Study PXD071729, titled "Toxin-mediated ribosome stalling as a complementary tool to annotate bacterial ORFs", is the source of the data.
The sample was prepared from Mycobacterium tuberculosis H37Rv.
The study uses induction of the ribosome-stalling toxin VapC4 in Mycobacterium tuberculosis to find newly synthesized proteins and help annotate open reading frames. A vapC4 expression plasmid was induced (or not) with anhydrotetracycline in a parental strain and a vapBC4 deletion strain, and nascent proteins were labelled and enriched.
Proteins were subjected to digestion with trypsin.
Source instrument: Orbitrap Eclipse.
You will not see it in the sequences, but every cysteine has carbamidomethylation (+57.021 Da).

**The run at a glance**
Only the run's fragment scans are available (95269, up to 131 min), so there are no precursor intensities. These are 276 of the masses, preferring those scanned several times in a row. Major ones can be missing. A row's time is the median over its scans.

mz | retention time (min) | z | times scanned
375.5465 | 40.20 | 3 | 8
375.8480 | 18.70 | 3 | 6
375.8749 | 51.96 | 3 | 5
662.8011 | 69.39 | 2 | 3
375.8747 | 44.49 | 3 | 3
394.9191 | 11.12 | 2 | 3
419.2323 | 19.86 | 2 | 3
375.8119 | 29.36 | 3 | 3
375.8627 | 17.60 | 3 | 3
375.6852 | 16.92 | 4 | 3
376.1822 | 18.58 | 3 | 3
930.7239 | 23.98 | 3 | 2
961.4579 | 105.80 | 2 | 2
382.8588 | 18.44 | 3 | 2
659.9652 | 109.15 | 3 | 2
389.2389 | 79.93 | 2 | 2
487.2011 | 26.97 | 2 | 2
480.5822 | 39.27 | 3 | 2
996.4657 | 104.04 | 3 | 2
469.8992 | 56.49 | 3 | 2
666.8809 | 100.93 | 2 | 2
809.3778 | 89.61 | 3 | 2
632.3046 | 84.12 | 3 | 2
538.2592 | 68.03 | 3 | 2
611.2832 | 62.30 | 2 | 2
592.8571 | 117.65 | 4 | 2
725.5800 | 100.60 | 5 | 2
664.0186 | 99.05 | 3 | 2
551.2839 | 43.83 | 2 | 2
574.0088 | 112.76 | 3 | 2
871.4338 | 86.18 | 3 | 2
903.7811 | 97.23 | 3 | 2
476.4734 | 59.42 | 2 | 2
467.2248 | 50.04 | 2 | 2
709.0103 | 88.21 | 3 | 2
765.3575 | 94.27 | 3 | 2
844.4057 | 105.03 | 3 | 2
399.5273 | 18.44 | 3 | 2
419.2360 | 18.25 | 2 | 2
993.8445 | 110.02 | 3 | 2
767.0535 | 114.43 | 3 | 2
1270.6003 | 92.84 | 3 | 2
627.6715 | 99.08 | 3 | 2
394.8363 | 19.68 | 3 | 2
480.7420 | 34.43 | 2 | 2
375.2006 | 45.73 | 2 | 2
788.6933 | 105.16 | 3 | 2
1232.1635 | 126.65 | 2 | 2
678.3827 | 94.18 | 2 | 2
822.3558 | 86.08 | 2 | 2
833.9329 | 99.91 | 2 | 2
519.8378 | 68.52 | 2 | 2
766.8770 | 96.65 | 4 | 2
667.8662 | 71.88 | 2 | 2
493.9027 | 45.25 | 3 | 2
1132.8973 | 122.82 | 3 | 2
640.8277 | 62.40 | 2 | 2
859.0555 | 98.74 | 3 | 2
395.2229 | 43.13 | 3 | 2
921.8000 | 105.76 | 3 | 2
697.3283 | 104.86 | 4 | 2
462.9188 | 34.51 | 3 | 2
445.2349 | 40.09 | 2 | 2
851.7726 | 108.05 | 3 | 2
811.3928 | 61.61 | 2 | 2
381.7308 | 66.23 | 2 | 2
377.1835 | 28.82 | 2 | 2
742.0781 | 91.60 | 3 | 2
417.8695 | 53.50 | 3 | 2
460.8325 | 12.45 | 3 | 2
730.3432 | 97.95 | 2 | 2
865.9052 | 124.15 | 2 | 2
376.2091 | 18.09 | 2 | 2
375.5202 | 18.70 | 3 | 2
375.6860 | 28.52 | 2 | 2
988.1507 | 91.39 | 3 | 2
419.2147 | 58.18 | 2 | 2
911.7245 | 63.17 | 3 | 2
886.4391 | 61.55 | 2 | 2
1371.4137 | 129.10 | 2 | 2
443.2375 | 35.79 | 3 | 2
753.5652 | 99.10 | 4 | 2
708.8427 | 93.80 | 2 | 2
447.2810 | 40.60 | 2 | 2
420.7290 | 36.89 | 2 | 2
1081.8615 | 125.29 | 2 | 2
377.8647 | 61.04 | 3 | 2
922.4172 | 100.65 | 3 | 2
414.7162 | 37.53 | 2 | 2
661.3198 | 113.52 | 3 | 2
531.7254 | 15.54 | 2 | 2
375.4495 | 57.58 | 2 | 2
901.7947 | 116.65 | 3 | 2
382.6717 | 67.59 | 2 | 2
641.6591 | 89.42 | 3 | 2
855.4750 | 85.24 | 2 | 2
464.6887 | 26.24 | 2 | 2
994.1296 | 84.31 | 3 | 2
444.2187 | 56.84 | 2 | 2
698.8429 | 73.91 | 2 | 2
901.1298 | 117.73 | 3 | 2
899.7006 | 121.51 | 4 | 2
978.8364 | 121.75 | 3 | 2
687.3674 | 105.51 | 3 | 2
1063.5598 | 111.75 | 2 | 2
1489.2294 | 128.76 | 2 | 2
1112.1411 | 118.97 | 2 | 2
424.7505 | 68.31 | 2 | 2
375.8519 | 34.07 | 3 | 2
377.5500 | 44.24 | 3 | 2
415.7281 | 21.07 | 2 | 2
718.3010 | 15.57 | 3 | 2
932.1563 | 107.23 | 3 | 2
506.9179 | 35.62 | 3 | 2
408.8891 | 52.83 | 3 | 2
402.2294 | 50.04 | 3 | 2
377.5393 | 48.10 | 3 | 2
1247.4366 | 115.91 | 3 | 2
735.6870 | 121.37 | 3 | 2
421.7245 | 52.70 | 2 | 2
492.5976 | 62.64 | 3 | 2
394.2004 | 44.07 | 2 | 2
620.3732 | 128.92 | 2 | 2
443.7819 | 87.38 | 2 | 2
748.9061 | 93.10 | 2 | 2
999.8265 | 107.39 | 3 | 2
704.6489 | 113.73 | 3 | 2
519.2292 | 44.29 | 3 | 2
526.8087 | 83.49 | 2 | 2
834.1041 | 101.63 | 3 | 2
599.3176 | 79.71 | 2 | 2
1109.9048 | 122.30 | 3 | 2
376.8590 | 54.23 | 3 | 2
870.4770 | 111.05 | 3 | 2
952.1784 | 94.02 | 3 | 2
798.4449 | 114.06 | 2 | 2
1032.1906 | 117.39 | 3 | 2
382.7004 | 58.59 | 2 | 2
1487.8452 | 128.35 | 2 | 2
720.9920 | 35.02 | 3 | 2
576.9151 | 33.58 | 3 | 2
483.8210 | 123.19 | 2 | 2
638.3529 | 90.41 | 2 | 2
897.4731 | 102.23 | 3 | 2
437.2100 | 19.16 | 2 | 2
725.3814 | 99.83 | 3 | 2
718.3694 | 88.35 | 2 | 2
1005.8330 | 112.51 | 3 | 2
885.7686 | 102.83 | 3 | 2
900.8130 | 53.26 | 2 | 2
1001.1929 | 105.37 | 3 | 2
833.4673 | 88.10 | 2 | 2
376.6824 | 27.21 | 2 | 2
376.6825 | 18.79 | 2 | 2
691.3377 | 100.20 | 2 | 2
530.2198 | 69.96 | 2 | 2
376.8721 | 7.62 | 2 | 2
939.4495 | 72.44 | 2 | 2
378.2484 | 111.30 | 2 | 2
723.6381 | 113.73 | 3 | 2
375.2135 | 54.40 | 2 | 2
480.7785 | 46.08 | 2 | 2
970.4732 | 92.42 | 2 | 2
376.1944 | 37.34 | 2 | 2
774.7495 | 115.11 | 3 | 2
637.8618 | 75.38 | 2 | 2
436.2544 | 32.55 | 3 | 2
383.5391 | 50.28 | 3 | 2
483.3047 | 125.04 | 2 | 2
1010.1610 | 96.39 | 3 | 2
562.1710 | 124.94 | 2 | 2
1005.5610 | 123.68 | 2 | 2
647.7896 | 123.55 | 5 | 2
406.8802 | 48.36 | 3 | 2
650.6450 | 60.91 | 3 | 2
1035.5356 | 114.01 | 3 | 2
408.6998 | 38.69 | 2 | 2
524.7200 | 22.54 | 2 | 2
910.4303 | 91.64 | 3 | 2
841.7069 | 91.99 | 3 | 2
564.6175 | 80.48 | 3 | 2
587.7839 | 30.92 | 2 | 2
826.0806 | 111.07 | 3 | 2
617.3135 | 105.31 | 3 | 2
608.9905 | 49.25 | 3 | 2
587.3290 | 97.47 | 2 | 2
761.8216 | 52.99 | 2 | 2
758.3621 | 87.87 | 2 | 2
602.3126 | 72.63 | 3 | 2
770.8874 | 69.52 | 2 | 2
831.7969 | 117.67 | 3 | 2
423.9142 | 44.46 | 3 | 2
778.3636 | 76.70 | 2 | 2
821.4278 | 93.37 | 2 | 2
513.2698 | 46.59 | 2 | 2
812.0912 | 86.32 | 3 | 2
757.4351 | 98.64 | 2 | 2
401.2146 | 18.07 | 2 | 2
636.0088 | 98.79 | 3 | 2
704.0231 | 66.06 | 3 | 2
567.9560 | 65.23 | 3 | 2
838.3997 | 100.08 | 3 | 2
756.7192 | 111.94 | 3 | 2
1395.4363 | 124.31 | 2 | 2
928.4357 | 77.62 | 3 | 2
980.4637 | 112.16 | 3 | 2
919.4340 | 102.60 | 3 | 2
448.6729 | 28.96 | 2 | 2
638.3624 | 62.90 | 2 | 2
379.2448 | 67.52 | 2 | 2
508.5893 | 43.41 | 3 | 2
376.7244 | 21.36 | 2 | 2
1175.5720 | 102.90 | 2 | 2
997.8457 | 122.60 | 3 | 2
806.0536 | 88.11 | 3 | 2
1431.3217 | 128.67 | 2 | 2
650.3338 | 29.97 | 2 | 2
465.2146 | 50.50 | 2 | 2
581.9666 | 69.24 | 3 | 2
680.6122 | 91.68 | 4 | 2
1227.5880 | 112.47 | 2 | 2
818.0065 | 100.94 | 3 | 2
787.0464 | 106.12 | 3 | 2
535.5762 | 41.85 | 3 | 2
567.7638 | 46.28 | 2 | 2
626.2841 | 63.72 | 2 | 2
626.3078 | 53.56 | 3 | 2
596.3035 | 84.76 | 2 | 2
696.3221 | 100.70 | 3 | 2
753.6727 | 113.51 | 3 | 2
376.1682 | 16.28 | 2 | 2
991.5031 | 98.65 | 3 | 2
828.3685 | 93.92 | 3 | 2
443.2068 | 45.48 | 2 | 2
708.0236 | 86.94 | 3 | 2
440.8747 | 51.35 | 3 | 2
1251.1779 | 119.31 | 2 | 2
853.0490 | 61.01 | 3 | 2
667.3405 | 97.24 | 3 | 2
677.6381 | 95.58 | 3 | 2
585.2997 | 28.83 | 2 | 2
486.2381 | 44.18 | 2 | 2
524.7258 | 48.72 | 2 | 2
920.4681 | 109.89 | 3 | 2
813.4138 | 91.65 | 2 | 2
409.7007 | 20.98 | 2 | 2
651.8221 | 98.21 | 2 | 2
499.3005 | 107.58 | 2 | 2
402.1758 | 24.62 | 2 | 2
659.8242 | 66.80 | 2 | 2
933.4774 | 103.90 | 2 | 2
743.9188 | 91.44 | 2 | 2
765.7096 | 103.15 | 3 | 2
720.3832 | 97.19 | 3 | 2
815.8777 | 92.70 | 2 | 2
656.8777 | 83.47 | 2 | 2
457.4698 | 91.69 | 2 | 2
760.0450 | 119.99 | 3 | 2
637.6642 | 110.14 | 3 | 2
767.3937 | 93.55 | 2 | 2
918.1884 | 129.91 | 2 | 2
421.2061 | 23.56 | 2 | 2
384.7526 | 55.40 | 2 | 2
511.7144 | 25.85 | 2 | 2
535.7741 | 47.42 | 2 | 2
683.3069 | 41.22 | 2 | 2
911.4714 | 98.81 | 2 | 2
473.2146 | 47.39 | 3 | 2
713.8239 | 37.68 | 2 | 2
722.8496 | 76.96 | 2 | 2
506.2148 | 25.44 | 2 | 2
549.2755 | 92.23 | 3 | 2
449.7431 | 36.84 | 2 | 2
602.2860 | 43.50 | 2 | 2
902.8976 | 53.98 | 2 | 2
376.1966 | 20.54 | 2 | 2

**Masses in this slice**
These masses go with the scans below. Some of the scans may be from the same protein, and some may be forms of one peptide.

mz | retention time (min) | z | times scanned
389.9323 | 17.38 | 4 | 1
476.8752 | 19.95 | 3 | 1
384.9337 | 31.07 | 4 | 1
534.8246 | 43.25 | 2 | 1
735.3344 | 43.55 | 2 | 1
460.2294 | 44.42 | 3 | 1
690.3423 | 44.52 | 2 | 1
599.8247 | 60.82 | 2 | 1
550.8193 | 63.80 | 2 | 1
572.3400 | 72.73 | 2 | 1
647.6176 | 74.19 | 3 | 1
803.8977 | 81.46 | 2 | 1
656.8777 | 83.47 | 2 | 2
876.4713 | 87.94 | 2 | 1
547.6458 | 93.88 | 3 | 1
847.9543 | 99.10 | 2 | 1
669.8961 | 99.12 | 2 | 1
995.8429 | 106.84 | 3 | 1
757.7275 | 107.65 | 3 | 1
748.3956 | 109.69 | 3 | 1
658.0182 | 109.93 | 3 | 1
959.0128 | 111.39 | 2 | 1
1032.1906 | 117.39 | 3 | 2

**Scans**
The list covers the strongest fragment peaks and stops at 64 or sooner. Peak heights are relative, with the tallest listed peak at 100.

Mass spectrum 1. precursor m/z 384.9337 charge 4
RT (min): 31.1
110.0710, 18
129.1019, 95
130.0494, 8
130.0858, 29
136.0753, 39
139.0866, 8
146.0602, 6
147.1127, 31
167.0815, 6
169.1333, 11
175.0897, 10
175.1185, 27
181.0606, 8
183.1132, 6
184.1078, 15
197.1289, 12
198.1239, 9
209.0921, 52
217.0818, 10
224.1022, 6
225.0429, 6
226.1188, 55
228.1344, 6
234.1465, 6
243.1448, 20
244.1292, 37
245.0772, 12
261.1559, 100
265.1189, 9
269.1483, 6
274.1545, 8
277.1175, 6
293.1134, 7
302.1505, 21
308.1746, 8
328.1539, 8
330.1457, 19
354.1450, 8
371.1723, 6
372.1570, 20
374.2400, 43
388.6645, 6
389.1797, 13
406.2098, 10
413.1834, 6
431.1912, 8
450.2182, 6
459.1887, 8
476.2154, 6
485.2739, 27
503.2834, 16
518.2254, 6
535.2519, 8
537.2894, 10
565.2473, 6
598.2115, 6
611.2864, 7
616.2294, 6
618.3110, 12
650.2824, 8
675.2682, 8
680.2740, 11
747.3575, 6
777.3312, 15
Proposed sequence: LMAVHAHPDDESSK
ID confidence: 90%
Explained peaks:
147.11,y1
234.15,y2
450.22,y4
565.25,y5
680.27,y6
777.33,y7
611.29,y11²⁺
129.10,y1-H2O
130.09,y1-NH3
535.25,b10-H2O²⁺
110.07,imm H
Looks chimeric with: NKYEDEINK, 3+, precursor 384.86. Ions: b2 243.14, y2 261.16, y3 374.24, b3 406.21, y4 503.28, y5 618.31, b5 650.28, y6 747.36

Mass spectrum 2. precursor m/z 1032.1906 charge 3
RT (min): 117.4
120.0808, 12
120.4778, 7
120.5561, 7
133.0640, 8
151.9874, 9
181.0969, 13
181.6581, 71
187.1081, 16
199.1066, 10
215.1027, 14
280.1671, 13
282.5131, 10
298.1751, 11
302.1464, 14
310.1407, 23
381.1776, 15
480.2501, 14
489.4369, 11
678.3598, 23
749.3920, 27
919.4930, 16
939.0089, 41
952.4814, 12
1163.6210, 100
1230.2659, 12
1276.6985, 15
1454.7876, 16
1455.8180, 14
Proposed sequence: unassigned

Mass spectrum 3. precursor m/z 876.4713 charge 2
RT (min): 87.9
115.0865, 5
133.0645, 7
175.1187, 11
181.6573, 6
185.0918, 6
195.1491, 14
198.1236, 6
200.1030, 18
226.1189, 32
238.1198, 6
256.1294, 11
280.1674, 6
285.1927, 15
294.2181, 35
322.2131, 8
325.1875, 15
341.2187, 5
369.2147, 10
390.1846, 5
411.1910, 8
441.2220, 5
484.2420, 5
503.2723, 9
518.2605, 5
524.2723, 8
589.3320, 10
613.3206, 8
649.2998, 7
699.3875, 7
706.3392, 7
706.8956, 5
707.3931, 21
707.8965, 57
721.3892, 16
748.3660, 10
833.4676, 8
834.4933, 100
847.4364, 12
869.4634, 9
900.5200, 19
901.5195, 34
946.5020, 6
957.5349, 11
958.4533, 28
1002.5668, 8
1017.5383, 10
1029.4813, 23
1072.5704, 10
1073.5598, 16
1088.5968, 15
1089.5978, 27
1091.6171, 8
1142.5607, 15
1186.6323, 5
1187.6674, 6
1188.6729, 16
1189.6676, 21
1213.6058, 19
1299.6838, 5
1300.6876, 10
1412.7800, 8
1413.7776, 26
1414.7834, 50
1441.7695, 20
Proposed sequence: no confident match

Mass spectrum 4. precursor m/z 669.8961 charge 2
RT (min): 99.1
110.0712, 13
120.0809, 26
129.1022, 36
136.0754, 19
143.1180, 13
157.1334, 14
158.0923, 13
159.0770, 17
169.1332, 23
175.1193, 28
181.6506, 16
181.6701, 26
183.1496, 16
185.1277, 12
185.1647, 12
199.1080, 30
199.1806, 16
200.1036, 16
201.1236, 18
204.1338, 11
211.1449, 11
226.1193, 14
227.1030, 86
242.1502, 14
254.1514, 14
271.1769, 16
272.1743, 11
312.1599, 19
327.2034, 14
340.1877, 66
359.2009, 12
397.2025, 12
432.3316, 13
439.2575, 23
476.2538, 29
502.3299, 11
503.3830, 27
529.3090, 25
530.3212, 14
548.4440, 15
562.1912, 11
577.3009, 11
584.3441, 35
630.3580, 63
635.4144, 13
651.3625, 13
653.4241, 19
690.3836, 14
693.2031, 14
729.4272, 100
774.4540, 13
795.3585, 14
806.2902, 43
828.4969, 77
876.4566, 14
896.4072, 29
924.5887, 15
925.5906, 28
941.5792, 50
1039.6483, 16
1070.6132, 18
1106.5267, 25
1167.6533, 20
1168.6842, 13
Proposed sequence: GLPELVVTGLSPR via the M+1 peak
ID confidence: 99%
Explained peaks:
175.12,y1
272.17,y2
359.20,y3
529.31,y5
630.36,y6
729.43,y7
828.50,y8
941.58,y9
1070.61,y10
1167.65,y11
584.34,y11²⁺
397.20,b4
158.09,y1-NH3
143.12,a2
340.19,int LPE
439.26,int PELV

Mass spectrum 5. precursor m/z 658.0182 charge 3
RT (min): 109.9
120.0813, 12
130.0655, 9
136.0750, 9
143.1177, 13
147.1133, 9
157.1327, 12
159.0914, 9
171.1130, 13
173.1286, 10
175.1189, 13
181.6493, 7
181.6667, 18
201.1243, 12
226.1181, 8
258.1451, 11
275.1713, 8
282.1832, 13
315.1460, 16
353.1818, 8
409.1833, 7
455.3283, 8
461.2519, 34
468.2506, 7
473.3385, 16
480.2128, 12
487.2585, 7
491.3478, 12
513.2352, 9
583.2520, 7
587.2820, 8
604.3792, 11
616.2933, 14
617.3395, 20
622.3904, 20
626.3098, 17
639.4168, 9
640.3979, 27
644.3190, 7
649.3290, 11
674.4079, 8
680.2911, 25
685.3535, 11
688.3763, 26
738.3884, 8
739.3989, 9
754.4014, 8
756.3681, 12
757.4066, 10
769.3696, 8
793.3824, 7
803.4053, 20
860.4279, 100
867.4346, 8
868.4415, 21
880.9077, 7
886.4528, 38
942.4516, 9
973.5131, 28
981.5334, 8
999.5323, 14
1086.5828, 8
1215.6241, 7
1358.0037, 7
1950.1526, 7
Proposed sequence: LSVADTGIELLGDAGVWQK
ID confidence: 99%
Explained peaks:
147.11,y1
275.17,y2
461.25,y3
617.34,y5
688.38,y6
803.41,y7
860.43,y8
973.51,y9
487.26,y9²⁺
1086.58,y10
1215.62,y11
201.12,b2
644.32,b7
757.41,b8
886.45,b9
999.53,b10
258.15,y2-NH3
282.18,b3-H2O
468.25,b5-H2O
626.31,b7-H2O
739.40,b8-H2O
868.44,b9-H2O
981.53,b10-H2O
173.13,a2
143.12,int VA-CO
171.11,int VA
315.15,int WQ
159.09,imm W

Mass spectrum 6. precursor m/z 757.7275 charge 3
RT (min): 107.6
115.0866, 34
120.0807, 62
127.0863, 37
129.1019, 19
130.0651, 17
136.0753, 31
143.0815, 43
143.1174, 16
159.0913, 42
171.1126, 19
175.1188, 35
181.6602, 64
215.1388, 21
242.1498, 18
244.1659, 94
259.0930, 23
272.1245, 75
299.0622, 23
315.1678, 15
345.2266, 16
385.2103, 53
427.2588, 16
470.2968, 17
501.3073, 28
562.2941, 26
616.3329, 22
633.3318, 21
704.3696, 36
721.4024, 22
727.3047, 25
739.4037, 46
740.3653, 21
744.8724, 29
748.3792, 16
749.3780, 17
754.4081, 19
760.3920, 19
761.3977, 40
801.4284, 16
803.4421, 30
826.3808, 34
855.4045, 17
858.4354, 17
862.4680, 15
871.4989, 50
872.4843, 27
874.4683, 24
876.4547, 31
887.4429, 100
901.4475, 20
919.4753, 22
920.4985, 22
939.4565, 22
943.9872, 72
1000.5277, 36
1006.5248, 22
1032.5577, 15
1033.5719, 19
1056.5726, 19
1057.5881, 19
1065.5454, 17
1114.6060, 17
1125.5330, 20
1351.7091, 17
Proposed sequence: AAEILGVEHTW(+31.99)LGFVDSGLPK
ID confidence: 85%
Explained peaks:
244.17,y2
501.31,y5
616.33,y6
862.47,y8
919.48,y9
1032.56,y10
1351.71,y12
744.87,y13²⁺
887.44,y16²⁺
943.99,y17²⁺
1000.53,y18²⁺
143.08,b2
272.12,b3
385.21,b4
920.50,b9
129.10,y1-H2O
242.15,y5-H2O²⁺
115.09,a2
143.12,int LG-CO
171.11,int LG
427.26,int AEIL
120.08,imm F
159.09,imm W

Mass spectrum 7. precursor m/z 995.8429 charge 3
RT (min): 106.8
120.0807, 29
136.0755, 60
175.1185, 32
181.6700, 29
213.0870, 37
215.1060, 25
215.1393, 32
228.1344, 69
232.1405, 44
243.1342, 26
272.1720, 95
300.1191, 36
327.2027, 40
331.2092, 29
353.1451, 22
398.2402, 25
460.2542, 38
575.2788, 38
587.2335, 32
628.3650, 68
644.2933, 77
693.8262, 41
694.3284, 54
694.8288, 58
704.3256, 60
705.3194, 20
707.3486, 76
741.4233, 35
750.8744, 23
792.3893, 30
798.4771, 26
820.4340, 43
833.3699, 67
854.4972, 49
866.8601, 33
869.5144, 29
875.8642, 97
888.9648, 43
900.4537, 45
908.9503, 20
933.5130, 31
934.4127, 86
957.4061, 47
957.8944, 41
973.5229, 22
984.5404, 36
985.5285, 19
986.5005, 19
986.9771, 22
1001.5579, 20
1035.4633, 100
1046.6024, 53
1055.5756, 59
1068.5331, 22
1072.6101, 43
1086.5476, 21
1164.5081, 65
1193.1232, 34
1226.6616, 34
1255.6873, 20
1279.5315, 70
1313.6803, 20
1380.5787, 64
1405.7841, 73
Proposed sequence: IHNQGNHELDEVITQSLADAGLPAELAK via the M+2 peak
ID confidence: 90%
Explained peaks:
628.37,y6
798.48,y8
869.51,y9
984.54,y10
1055.58,y11
1255.69,y13
644.29,b11²⁺
693.83,b12²⁺
792.39,b14-NH3²⁺
694.33,b12²⁺+i
694.83,b12²⁺+2i

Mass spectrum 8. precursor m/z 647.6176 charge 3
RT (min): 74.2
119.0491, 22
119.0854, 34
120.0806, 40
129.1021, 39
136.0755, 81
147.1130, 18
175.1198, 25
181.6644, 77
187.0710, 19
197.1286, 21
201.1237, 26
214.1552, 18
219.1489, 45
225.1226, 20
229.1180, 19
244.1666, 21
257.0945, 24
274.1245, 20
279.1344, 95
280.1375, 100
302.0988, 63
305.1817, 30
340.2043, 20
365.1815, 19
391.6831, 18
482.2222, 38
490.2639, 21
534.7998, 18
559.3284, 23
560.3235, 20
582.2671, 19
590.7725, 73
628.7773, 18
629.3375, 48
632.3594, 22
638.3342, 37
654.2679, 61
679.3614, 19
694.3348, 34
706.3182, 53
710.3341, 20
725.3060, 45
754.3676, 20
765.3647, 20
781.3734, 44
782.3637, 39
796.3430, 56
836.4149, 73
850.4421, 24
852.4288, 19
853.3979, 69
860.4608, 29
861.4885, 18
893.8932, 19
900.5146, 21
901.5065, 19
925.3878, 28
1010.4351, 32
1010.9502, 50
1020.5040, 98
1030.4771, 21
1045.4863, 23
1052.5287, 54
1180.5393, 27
Proposed sequence: CHQVSVAAYEAAGDFCR
ID confidence: 99%
Explained peaks:
175.12,y1
482.22,y3
654.27,y5
725.31,y6
796.34,y7
925.39,y8
782.36,b7
391.68,b7²⁺
853.40,b8
754.37,a7
120.08,imm F
136.08,imm Y

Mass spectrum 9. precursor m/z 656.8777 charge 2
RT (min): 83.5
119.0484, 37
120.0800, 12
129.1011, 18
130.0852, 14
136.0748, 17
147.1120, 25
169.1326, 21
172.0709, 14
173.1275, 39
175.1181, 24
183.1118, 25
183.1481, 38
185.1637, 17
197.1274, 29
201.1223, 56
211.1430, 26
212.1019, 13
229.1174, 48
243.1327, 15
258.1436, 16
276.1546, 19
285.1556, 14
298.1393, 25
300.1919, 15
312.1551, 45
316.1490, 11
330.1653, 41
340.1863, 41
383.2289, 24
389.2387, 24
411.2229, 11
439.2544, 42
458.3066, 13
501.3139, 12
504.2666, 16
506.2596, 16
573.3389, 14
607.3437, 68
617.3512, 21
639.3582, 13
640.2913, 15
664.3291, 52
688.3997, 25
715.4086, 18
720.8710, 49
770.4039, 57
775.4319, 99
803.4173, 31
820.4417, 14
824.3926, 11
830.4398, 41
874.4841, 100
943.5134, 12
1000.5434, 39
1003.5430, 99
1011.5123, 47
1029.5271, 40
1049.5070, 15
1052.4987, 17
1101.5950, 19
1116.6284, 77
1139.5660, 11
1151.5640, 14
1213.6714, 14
Proposed sequence: VPLEVSTEALVR
ID confidence: 99%
Explained peaks:
175.12,y1
458.31,y4
688.40,y6
775.43,y7
874.48,y8
1003.54,y9
1116.63,y10
1213.67,y11
607.34,y11²⁺
197.13,b2
439.25,b4
169.13,a2
298.14,int EVS-H2O
316.15,int EVS
340.19,int PLE
Looks chimeric with: LDTVVISTQHAADIDLEK, 3+, precursor 656.68. Ions: y1 147.11, b2 229.12, y2 276.15, b3 330.17, y3 389.24, y4 504.27, y5 617.35, y7 803.42, y9 1011.51, y10 1139.57

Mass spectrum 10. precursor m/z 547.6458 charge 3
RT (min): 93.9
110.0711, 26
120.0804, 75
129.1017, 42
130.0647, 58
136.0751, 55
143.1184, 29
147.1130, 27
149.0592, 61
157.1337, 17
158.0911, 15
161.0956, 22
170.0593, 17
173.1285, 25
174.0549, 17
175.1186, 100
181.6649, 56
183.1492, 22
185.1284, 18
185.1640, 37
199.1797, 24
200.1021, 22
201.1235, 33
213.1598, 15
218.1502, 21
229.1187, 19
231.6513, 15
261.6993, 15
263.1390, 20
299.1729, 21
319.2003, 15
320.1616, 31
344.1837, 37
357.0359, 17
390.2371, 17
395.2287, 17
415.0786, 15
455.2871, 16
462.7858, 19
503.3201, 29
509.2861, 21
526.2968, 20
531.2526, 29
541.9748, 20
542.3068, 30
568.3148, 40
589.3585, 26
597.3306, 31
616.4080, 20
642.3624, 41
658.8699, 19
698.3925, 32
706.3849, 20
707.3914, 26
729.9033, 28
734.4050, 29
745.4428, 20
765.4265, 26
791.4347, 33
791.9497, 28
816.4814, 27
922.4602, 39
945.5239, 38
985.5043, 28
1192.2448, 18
Proposed sequence: LVGQQAVEAELLATAK
ID confidence: 99%
Explained peaks:
147.11,y1
218.15,y2
319.20,y3
390.24,y4
503.32,y5
616.41,y6
745.44,y7
816.48,y8
945.52,y9
213.16,b2
526.30,b5
597.33,b6
129.10,y1-H2O
201.12,y2-NH3
706.38,y14-NH3²⁺
185.16,a2
541.97,parent-NH3³⁺
299.17,int QAV
542.31,parent-NH3³⁺+i

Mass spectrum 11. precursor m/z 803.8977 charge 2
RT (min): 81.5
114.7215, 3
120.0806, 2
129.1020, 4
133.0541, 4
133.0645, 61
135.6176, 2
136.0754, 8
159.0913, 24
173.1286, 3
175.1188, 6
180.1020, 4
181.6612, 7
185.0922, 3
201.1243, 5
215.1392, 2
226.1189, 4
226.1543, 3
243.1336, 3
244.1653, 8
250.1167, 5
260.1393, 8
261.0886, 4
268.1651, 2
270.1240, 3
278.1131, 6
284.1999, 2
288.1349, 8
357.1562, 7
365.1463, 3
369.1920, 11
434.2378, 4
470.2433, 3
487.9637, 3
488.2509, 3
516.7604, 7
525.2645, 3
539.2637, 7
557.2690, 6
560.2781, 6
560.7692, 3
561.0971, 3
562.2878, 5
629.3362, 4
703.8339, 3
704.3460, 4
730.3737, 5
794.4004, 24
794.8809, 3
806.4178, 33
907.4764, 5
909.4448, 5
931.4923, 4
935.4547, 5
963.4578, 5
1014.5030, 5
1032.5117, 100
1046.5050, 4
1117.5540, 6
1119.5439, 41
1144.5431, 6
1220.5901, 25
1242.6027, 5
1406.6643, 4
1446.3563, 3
Proposed sequence: VTWTSPEPFGAGTTR
ID confidence: 99%
Explained peaks:
175.12,y1
434.24,y4
562.29,y6
806.42,y8
935.45,y9
1032.51,y10
516.76,y10²⁺
1119.54,y11
560.28,y11²⁺
1220.59,y12
1406.66,y13
703.83,y13²⁺
201.12,b2
488.25,b4
1014.50,y10-H2O
369.19,b3-H2O
470.24,b4-H2O
557.27,b5-H2O
173.13,a2
794.88,parent-H2O²⁺
185.09,int SP
260.14,int TW-CO
270.12,int TW-H2O
288.13,int TW
120.08,imm F
159.09,imm W

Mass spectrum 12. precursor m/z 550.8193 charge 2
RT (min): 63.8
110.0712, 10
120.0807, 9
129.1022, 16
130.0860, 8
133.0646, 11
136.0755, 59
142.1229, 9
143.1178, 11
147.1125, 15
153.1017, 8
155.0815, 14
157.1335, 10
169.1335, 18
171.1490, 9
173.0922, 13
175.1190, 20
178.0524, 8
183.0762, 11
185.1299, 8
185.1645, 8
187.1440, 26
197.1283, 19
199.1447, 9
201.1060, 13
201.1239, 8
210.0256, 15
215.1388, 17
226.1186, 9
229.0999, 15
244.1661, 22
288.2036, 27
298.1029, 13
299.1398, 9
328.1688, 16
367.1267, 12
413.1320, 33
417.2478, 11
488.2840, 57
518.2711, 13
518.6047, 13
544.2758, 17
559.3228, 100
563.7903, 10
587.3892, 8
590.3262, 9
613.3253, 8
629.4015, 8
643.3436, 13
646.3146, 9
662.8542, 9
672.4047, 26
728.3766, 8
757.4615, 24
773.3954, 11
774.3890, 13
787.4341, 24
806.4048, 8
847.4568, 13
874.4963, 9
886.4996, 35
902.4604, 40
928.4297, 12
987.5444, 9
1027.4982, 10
Proposed sequence: LTEGAANALLK
ID confidence: 99%
Explained peaks:
147.11,y1
629.40,y6
757.46,y8
886.50,y9
987.54,y10
215.14,b2
129.10,y1-H2O
130.09,y1-NH3
197.13,b2-H2O
187.14,a2
Looks chimeric with: EADDLAAELR, 2+, precursor 551.77. Ions: y1 175.12, y2 288.20, y3 417.25, y4 488.28, y5 559.32, y6 672.40, y7 787.43, y8 902.46, b9 928.43

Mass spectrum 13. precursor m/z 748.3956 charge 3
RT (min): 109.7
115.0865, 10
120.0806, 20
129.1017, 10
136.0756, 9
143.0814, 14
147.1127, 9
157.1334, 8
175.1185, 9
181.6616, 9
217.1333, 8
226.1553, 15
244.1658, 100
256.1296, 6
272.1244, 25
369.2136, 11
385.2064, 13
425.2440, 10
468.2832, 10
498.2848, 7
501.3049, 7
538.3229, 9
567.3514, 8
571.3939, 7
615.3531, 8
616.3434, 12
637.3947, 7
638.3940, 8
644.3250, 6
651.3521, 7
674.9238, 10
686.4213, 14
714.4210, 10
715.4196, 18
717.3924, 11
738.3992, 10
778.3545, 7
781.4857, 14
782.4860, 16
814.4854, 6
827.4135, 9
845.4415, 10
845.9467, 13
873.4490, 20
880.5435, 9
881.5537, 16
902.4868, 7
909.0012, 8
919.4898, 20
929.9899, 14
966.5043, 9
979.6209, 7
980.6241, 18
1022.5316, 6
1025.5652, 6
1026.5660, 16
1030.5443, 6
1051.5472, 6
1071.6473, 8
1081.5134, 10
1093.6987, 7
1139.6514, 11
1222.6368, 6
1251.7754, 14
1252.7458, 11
Proposed sequence: AAEILGVEHTW(+3.99)LGFVDSGLPK
ID confidence: 40%
Explained peaks:
147.11,y1
244.17,y2
501.30,y5
919.49,y9
1222.64,y11
873.45,y16²⁺
929.99,y17²⁺
143.08,b2
272.12,b3
385.21,b4
129.10,y1-H2O
226.16,y2-H2O
845.44,y8-NH3
115.09,a2
120.08,imm F

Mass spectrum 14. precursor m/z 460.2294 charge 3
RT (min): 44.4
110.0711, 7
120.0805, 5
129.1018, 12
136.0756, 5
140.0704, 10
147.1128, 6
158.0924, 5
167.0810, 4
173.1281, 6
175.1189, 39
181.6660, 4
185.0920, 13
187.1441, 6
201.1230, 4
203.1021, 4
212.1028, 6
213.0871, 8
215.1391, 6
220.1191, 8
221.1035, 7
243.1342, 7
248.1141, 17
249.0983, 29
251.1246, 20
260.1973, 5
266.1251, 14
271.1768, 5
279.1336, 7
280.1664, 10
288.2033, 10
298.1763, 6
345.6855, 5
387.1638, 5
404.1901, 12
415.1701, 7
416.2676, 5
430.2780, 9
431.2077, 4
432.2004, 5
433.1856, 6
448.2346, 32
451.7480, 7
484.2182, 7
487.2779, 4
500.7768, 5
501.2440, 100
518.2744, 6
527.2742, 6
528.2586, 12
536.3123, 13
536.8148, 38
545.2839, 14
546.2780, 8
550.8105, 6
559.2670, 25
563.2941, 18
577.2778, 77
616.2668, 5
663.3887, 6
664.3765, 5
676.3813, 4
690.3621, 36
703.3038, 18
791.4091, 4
Proposed sequence: QHPSLLSDPNDR
ID confidence: 99%
Explained peaks:
175.12,y1
404.19,y3
501.24,y4
251.12,y4²⁺
616.27,y5
703.30,y6
266.13,b2
563.29,b5
676.38,b6
158.09,y1-NH3
387.16,y3-NH3
484.22,y4-NH3
248.11,b2-H2O
249.10,b2-NH3
432.20,b4-H2O
433.19,b4-NH3
545.28,b5-H2O
431.21,b8-NH3²⁺
167.08,int PS-H2O
173.13,int SL-CO
185.09,int PS
201.12,int SL
212.10,int PN
213.09,int DP
280.17,int PSL-H2O
298.18,int PSL
110.07,imm H

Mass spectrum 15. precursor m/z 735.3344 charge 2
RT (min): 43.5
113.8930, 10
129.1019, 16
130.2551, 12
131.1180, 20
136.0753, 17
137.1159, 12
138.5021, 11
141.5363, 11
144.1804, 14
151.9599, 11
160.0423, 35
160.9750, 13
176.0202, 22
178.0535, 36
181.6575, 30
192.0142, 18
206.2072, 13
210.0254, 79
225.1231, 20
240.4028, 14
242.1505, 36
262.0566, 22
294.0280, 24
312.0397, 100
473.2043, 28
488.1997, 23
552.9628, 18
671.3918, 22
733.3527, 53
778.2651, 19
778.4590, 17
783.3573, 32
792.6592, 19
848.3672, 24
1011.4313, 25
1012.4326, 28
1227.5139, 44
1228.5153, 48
Proposed sequence: unidentified

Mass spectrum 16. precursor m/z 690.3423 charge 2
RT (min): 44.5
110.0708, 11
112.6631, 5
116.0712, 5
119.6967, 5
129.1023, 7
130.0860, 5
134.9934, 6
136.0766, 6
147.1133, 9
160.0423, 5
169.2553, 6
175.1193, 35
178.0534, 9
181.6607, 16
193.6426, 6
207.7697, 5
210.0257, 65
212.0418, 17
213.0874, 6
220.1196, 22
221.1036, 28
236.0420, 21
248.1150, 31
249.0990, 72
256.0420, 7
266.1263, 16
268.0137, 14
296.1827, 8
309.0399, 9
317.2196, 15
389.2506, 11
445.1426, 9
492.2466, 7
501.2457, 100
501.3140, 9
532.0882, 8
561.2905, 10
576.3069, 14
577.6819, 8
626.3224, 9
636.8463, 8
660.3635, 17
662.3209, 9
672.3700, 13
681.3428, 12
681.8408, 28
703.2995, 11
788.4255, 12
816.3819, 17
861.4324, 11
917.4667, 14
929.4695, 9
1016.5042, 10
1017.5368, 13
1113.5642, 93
Proposed sequence: QHPSLLSDPNDR via the M+1 peak
ID confidence: 99%
Explained peaks:
175.12,y1
501.25,y4
703.30,y6
816.38,y7
929.47,y8
1016.50,y9
1113.56,y10
266.13,b2
248.12,b2-H2O
249.10,b2-NH3
213.09,int DP
110.07,imm H

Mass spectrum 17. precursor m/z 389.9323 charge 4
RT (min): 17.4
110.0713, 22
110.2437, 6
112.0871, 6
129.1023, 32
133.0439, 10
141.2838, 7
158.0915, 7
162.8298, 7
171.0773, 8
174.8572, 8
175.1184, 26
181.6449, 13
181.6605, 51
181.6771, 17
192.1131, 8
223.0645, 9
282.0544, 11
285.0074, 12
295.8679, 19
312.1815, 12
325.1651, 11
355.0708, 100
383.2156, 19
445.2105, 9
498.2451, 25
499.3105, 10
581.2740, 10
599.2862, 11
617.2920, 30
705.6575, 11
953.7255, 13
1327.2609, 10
Proposed sequence: KAGHTMACTTDAHR
ID confidence: 90%
Explained peaks:
175.12,y1
312.18,y2
383.22,y3
192.11,y3²⁺
498.25,y4
599.29,y5
158.09,y1-NH3
581.27,y5-H2O
110.07,imm H
112.09,imm R-NH3
133.04,imm C(cam)

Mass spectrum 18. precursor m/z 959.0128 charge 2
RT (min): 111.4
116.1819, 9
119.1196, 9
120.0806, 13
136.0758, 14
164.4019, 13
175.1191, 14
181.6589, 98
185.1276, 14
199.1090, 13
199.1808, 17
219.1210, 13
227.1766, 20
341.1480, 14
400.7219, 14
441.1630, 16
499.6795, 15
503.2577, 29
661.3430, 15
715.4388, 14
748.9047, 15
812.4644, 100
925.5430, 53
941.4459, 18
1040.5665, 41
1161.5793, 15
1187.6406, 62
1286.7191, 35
Proposed sequence: LLAADM(+15.99)VFDLPVIGEAAR
ID confidence: 90%
Explained peaks:
175.12,y1
503.26,y5
812.46,y8
925.54,y9
1040.57,y10
1187.64,y11
1286.72,y12
227.18,b2
199.18,a2
185.13,int LA
120.08,imm F

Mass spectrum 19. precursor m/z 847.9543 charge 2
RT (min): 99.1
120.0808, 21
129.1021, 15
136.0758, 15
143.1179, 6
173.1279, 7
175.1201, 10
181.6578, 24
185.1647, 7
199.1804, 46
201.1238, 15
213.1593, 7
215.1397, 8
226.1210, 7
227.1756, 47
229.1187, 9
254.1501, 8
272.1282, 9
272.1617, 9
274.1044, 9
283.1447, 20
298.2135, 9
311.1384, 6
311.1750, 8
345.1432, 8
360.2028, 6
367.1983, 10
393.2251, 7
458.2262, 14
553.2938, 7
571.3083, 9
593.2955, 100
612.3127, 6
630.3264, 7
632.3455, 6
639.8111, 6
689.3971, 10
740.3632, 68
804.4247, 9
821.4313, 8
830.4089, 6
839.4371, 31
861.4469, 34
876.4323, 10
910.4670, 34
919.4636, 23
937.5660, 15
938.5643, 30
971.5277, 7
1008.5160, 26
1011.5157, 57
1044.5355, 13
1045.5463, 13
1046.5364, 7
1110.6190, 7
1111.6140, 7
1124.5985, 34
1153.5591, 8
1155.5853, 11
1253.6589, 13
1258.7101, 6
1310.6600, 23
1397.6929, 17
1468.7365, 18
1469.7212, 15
Proposed sequence: LLASGELTAVFPEGYK
ID confidence: 99%
Explained peaks:
367.20,y3
593.30,y5
740.36,y6
839.44,y7
910.47,y8
1011.52,y9
1124.60,y10
1310.66,y12
1397.69,y13
1468.74,y14
227.18,b2
298.21,b3
571.31,b6
129.10,y1-H2O
553.29,b6-H2O
199.18,a2
215.14,int LT
254.15,int LAS-H2O
272.16,int LAS
274.10,int SGE
345.14,int ASGE
120.08,imm F
136.08,imm Y
Looks chimeric with: FYDDFFGDATTAGIR, 2+, precursor 848.39. Ions: y1 175.12, b2 311.14, y7 689.40, y8 804.42, y9 861.45, y10 1008.52, y11 1155.59

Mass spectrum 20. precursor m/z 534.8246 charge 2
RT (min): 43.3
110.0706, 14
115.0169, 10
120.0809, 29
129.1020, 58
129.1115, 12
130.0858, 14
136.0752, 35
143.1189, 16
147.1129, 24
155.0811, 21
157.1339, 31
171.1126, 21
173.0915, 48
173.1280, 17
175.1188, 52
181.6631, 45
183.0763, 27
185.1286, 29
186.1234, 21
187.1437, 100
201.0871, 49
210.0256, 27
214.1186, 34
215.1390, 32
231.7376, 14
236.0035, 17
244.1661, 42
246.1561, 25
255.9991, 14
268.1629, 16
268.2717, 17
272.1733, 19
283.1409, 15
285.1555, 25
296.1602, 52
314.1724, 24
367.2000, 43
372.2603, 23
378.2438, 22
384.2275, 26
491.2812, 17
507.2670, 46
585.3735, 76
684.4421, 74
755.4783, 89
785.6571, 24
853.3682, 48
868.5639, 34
Proposed sequence: EALAVNVKPK
ID confidence: 99%
Explained peaks:
147.11,y1
244.17,y2
372.26,y3
585.37,y5
684.44,y6
755.48,y7
378.24,y7²⁺
868.56,y8
201.09,b2
314.17,b3
129.10,y1-H2O
130.09,y1-NH3
183.08,b2-H2O
296.16,b3-H2O
367.20,b4-H2O
173.09,a2
143.12,int AV-CO
157.13,int AL-CO
171.11,int AV
185.13,int AL
186.12,int VN-CO
214.12,int VN
285.16,int AVN
384.23,int AVNV

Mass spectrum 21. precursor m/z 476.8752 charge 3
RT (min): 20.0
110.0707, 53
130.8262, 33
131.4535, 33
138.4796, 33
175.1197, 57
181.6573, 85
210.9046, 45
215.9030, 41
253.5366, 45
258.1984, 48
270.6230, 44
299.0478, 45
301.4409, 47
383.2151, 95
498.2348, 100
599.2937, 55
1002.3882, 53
Compared with scan 17, the neutral mass is about 128.10 Da lighter. The peaks in common include that scan's y1, y3, y4 and y5.
Proposed sequence: AGHTMACTTDAHR
ID confidence: 90%
Explained peaks:
175.12,y1
383.22,y3
498.23,y4
599.29,y5
110.07,imm H

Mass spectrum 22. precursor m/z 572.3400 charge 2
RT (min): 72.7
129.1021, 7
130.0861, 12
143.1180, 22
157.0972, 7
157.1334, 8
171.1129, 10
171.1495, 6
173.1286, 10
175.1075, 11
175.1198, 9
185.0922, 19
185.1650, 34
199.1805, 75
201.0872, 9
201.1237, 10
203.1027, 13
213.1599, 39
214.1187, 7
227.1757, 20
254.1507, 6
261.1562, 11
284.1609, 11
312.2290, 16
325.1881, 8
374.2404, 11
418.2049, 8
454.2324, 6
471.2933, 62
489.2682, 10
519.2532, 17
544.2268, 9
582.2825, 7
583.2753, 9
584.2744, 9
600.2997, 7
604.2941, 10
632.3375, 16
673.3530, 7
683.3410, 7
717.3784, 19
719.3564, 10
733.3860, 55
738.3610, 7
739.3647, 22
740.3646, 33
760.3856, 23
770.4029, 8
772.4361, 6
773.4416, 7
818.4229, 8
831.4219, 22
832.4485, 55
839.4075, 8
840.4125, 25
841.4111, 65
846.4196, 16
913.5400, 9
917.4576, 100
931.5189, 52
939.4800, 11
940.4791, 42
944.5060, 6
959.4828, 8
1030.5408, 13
Proposed sequence: VLVVTLTGGER
ID confidence: 99%
Explained peaks:
175.12,y1
418.20,y4
519.25,y5
632.34,y6
733.39,y7
832.45,y8
931.52,y9
213.16,b2
312.23,b3
185.17,a2
Looks chimeric with: AVIGTAEQLASSDPGVAK, 3+, precursor 571.97. Ions: b2 171.11, y4 374.24, y5 471.29, y7 673.35, y8 760.39, b8 770.40, y9 831.42, y10 944.51

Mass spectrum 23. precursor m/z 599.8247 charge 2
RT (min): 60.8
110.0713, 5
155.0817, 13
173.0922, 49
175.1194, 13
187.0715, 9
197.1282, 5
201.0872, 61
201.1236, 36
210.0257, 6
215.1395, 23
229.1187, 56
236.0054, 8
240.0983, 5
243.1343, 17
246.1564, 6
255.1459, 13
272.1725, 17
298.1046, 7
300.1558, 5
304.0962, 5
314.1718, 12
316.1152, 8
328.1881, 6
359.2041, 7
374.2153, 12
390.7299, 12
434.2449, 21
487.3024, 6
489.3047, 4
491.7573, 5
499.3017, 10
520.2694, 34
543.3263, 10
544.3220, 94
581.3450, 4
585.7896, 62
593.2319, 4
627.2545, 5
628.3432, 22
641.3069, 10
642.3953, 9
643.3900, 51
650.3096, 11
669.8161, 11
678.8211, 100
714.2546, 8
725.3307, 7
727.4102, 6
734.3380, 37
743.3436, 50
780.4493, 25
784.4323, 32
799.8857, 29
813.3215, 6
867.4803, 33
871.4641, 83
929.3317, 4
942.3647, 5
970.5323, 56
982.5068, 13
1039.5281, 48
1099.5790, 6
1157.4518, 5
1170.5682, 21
Proposed sequence: VEVSGVENIPR
ID confidence: 99%
Explained peaks:
175.12,y1
272.17,y2
499.30,y4
628.34,y5
727.41,y6
784.43,y7
871.46,y8
970.53,y9
1099.58,y10
229.12,b2
328.19,b3
255.15,y2-NH3
201.12,a2
Looks chimeric with: AELEGEMGDSHVGLQAR, 3+, precursor 600.28. Ions: b2 201.09, y2 246.16, b3 314.17, y3 374.22, y4 487.30, y5 544.32, y6 643.39, y7 780.45, y8 867.48, y9 982.51, y10 1039.53, y11 1170.57

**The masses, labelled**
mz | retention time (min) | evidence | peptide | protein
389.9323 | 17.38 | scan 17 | KAGHTMACTTDAHR | Rv0502
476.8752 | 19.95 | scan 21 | AGHTMACTTDAHR | Rv0502
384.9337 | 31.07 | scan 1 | LMAVHAHPDDESSK | mca
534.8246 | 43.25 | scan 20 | EALAVNVKPK | DNA polymerase III subunit delta' (O06363)
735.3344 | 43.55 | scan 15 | unlabelled | -
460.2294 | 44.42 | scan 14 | QHPSLLSDPNDR | Rv0502
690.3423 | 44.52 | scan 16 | QHPSLLSDPNDR via the M+1 peak | Rv0502
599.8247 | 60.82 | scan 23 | VEVSGVENIPR | Rv0502
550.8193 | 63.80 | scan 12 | LTEGAANALLK | DNA polymerase III subunit delta' (O06363)
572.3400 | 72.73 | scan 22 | VLVVTLTGGER | mca
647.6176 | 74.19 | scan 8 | CHQVSVAAYEAAGDFCR | mca
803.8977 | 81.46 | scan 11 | VTWTSPEPFGAGTTR | Rv2574
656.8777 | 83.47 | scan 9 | VPLEVSTEALVR | mca
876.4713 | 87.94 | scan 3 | unlabelled | -
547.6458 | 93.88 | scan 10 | LVGQQAVEAELLATAK | DNA polymerase III subunit delta' (O06363)
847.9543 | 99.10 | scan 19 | LLASGELTAVFPEGYK | Rv0502
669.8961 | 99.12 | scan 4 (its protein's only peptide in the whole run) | GLPELVVTGLSPR via the M+1 peak | DUF4262 domain-containing protein (L0TAY1) (rests on one peptide)
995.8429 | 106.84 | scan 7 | IHNQGNHELDEVITQSLADAGLPAELAK via the M+2 peak | Rv2466c
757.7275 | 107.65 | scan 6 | AAEILGVEHTW(+31.99)LGFVDSGLPK | mca
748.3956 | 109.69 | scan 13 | AAEILGVEHTW(+3.99)LGFVDSGLPK (only a guess) | mca, if the peptide is right
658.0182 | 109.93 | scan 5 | LSVADTGIELLGDAGVWQK | Conserved protein (O07256)
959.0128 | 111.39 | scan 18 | LLAADM(+15.99)VFDLPVIGEAAR | Rv0502
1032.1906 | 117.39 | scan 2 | unlabelled | -

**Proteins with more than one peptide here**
- Scans 1, 6, 8, 9 and 22: 5 peptides of Mycothiol S-conjugate amidase (mca, P9WJN1). These scans cover residues 6-19, 34-44, 72-92, 107-118 and 145-161 of its 288 residues. Scan 13 may belong here too.
- Scans 10, 12 and 20: 3 peptides of DNA polymerase III subunit delta' (Rv3644c, O06363). These scans cover residues 8-23, 133-143 and 377-386 of its 401 residues.
- Scans 14, 16, 17, 18, 19, 21 and 23: 6 peptides of Uncharacterized protein Rv0502 (Rv0502, P9WKT1). These scans cover residues 36-47, 130-140 and 177-224 of its 358 residues.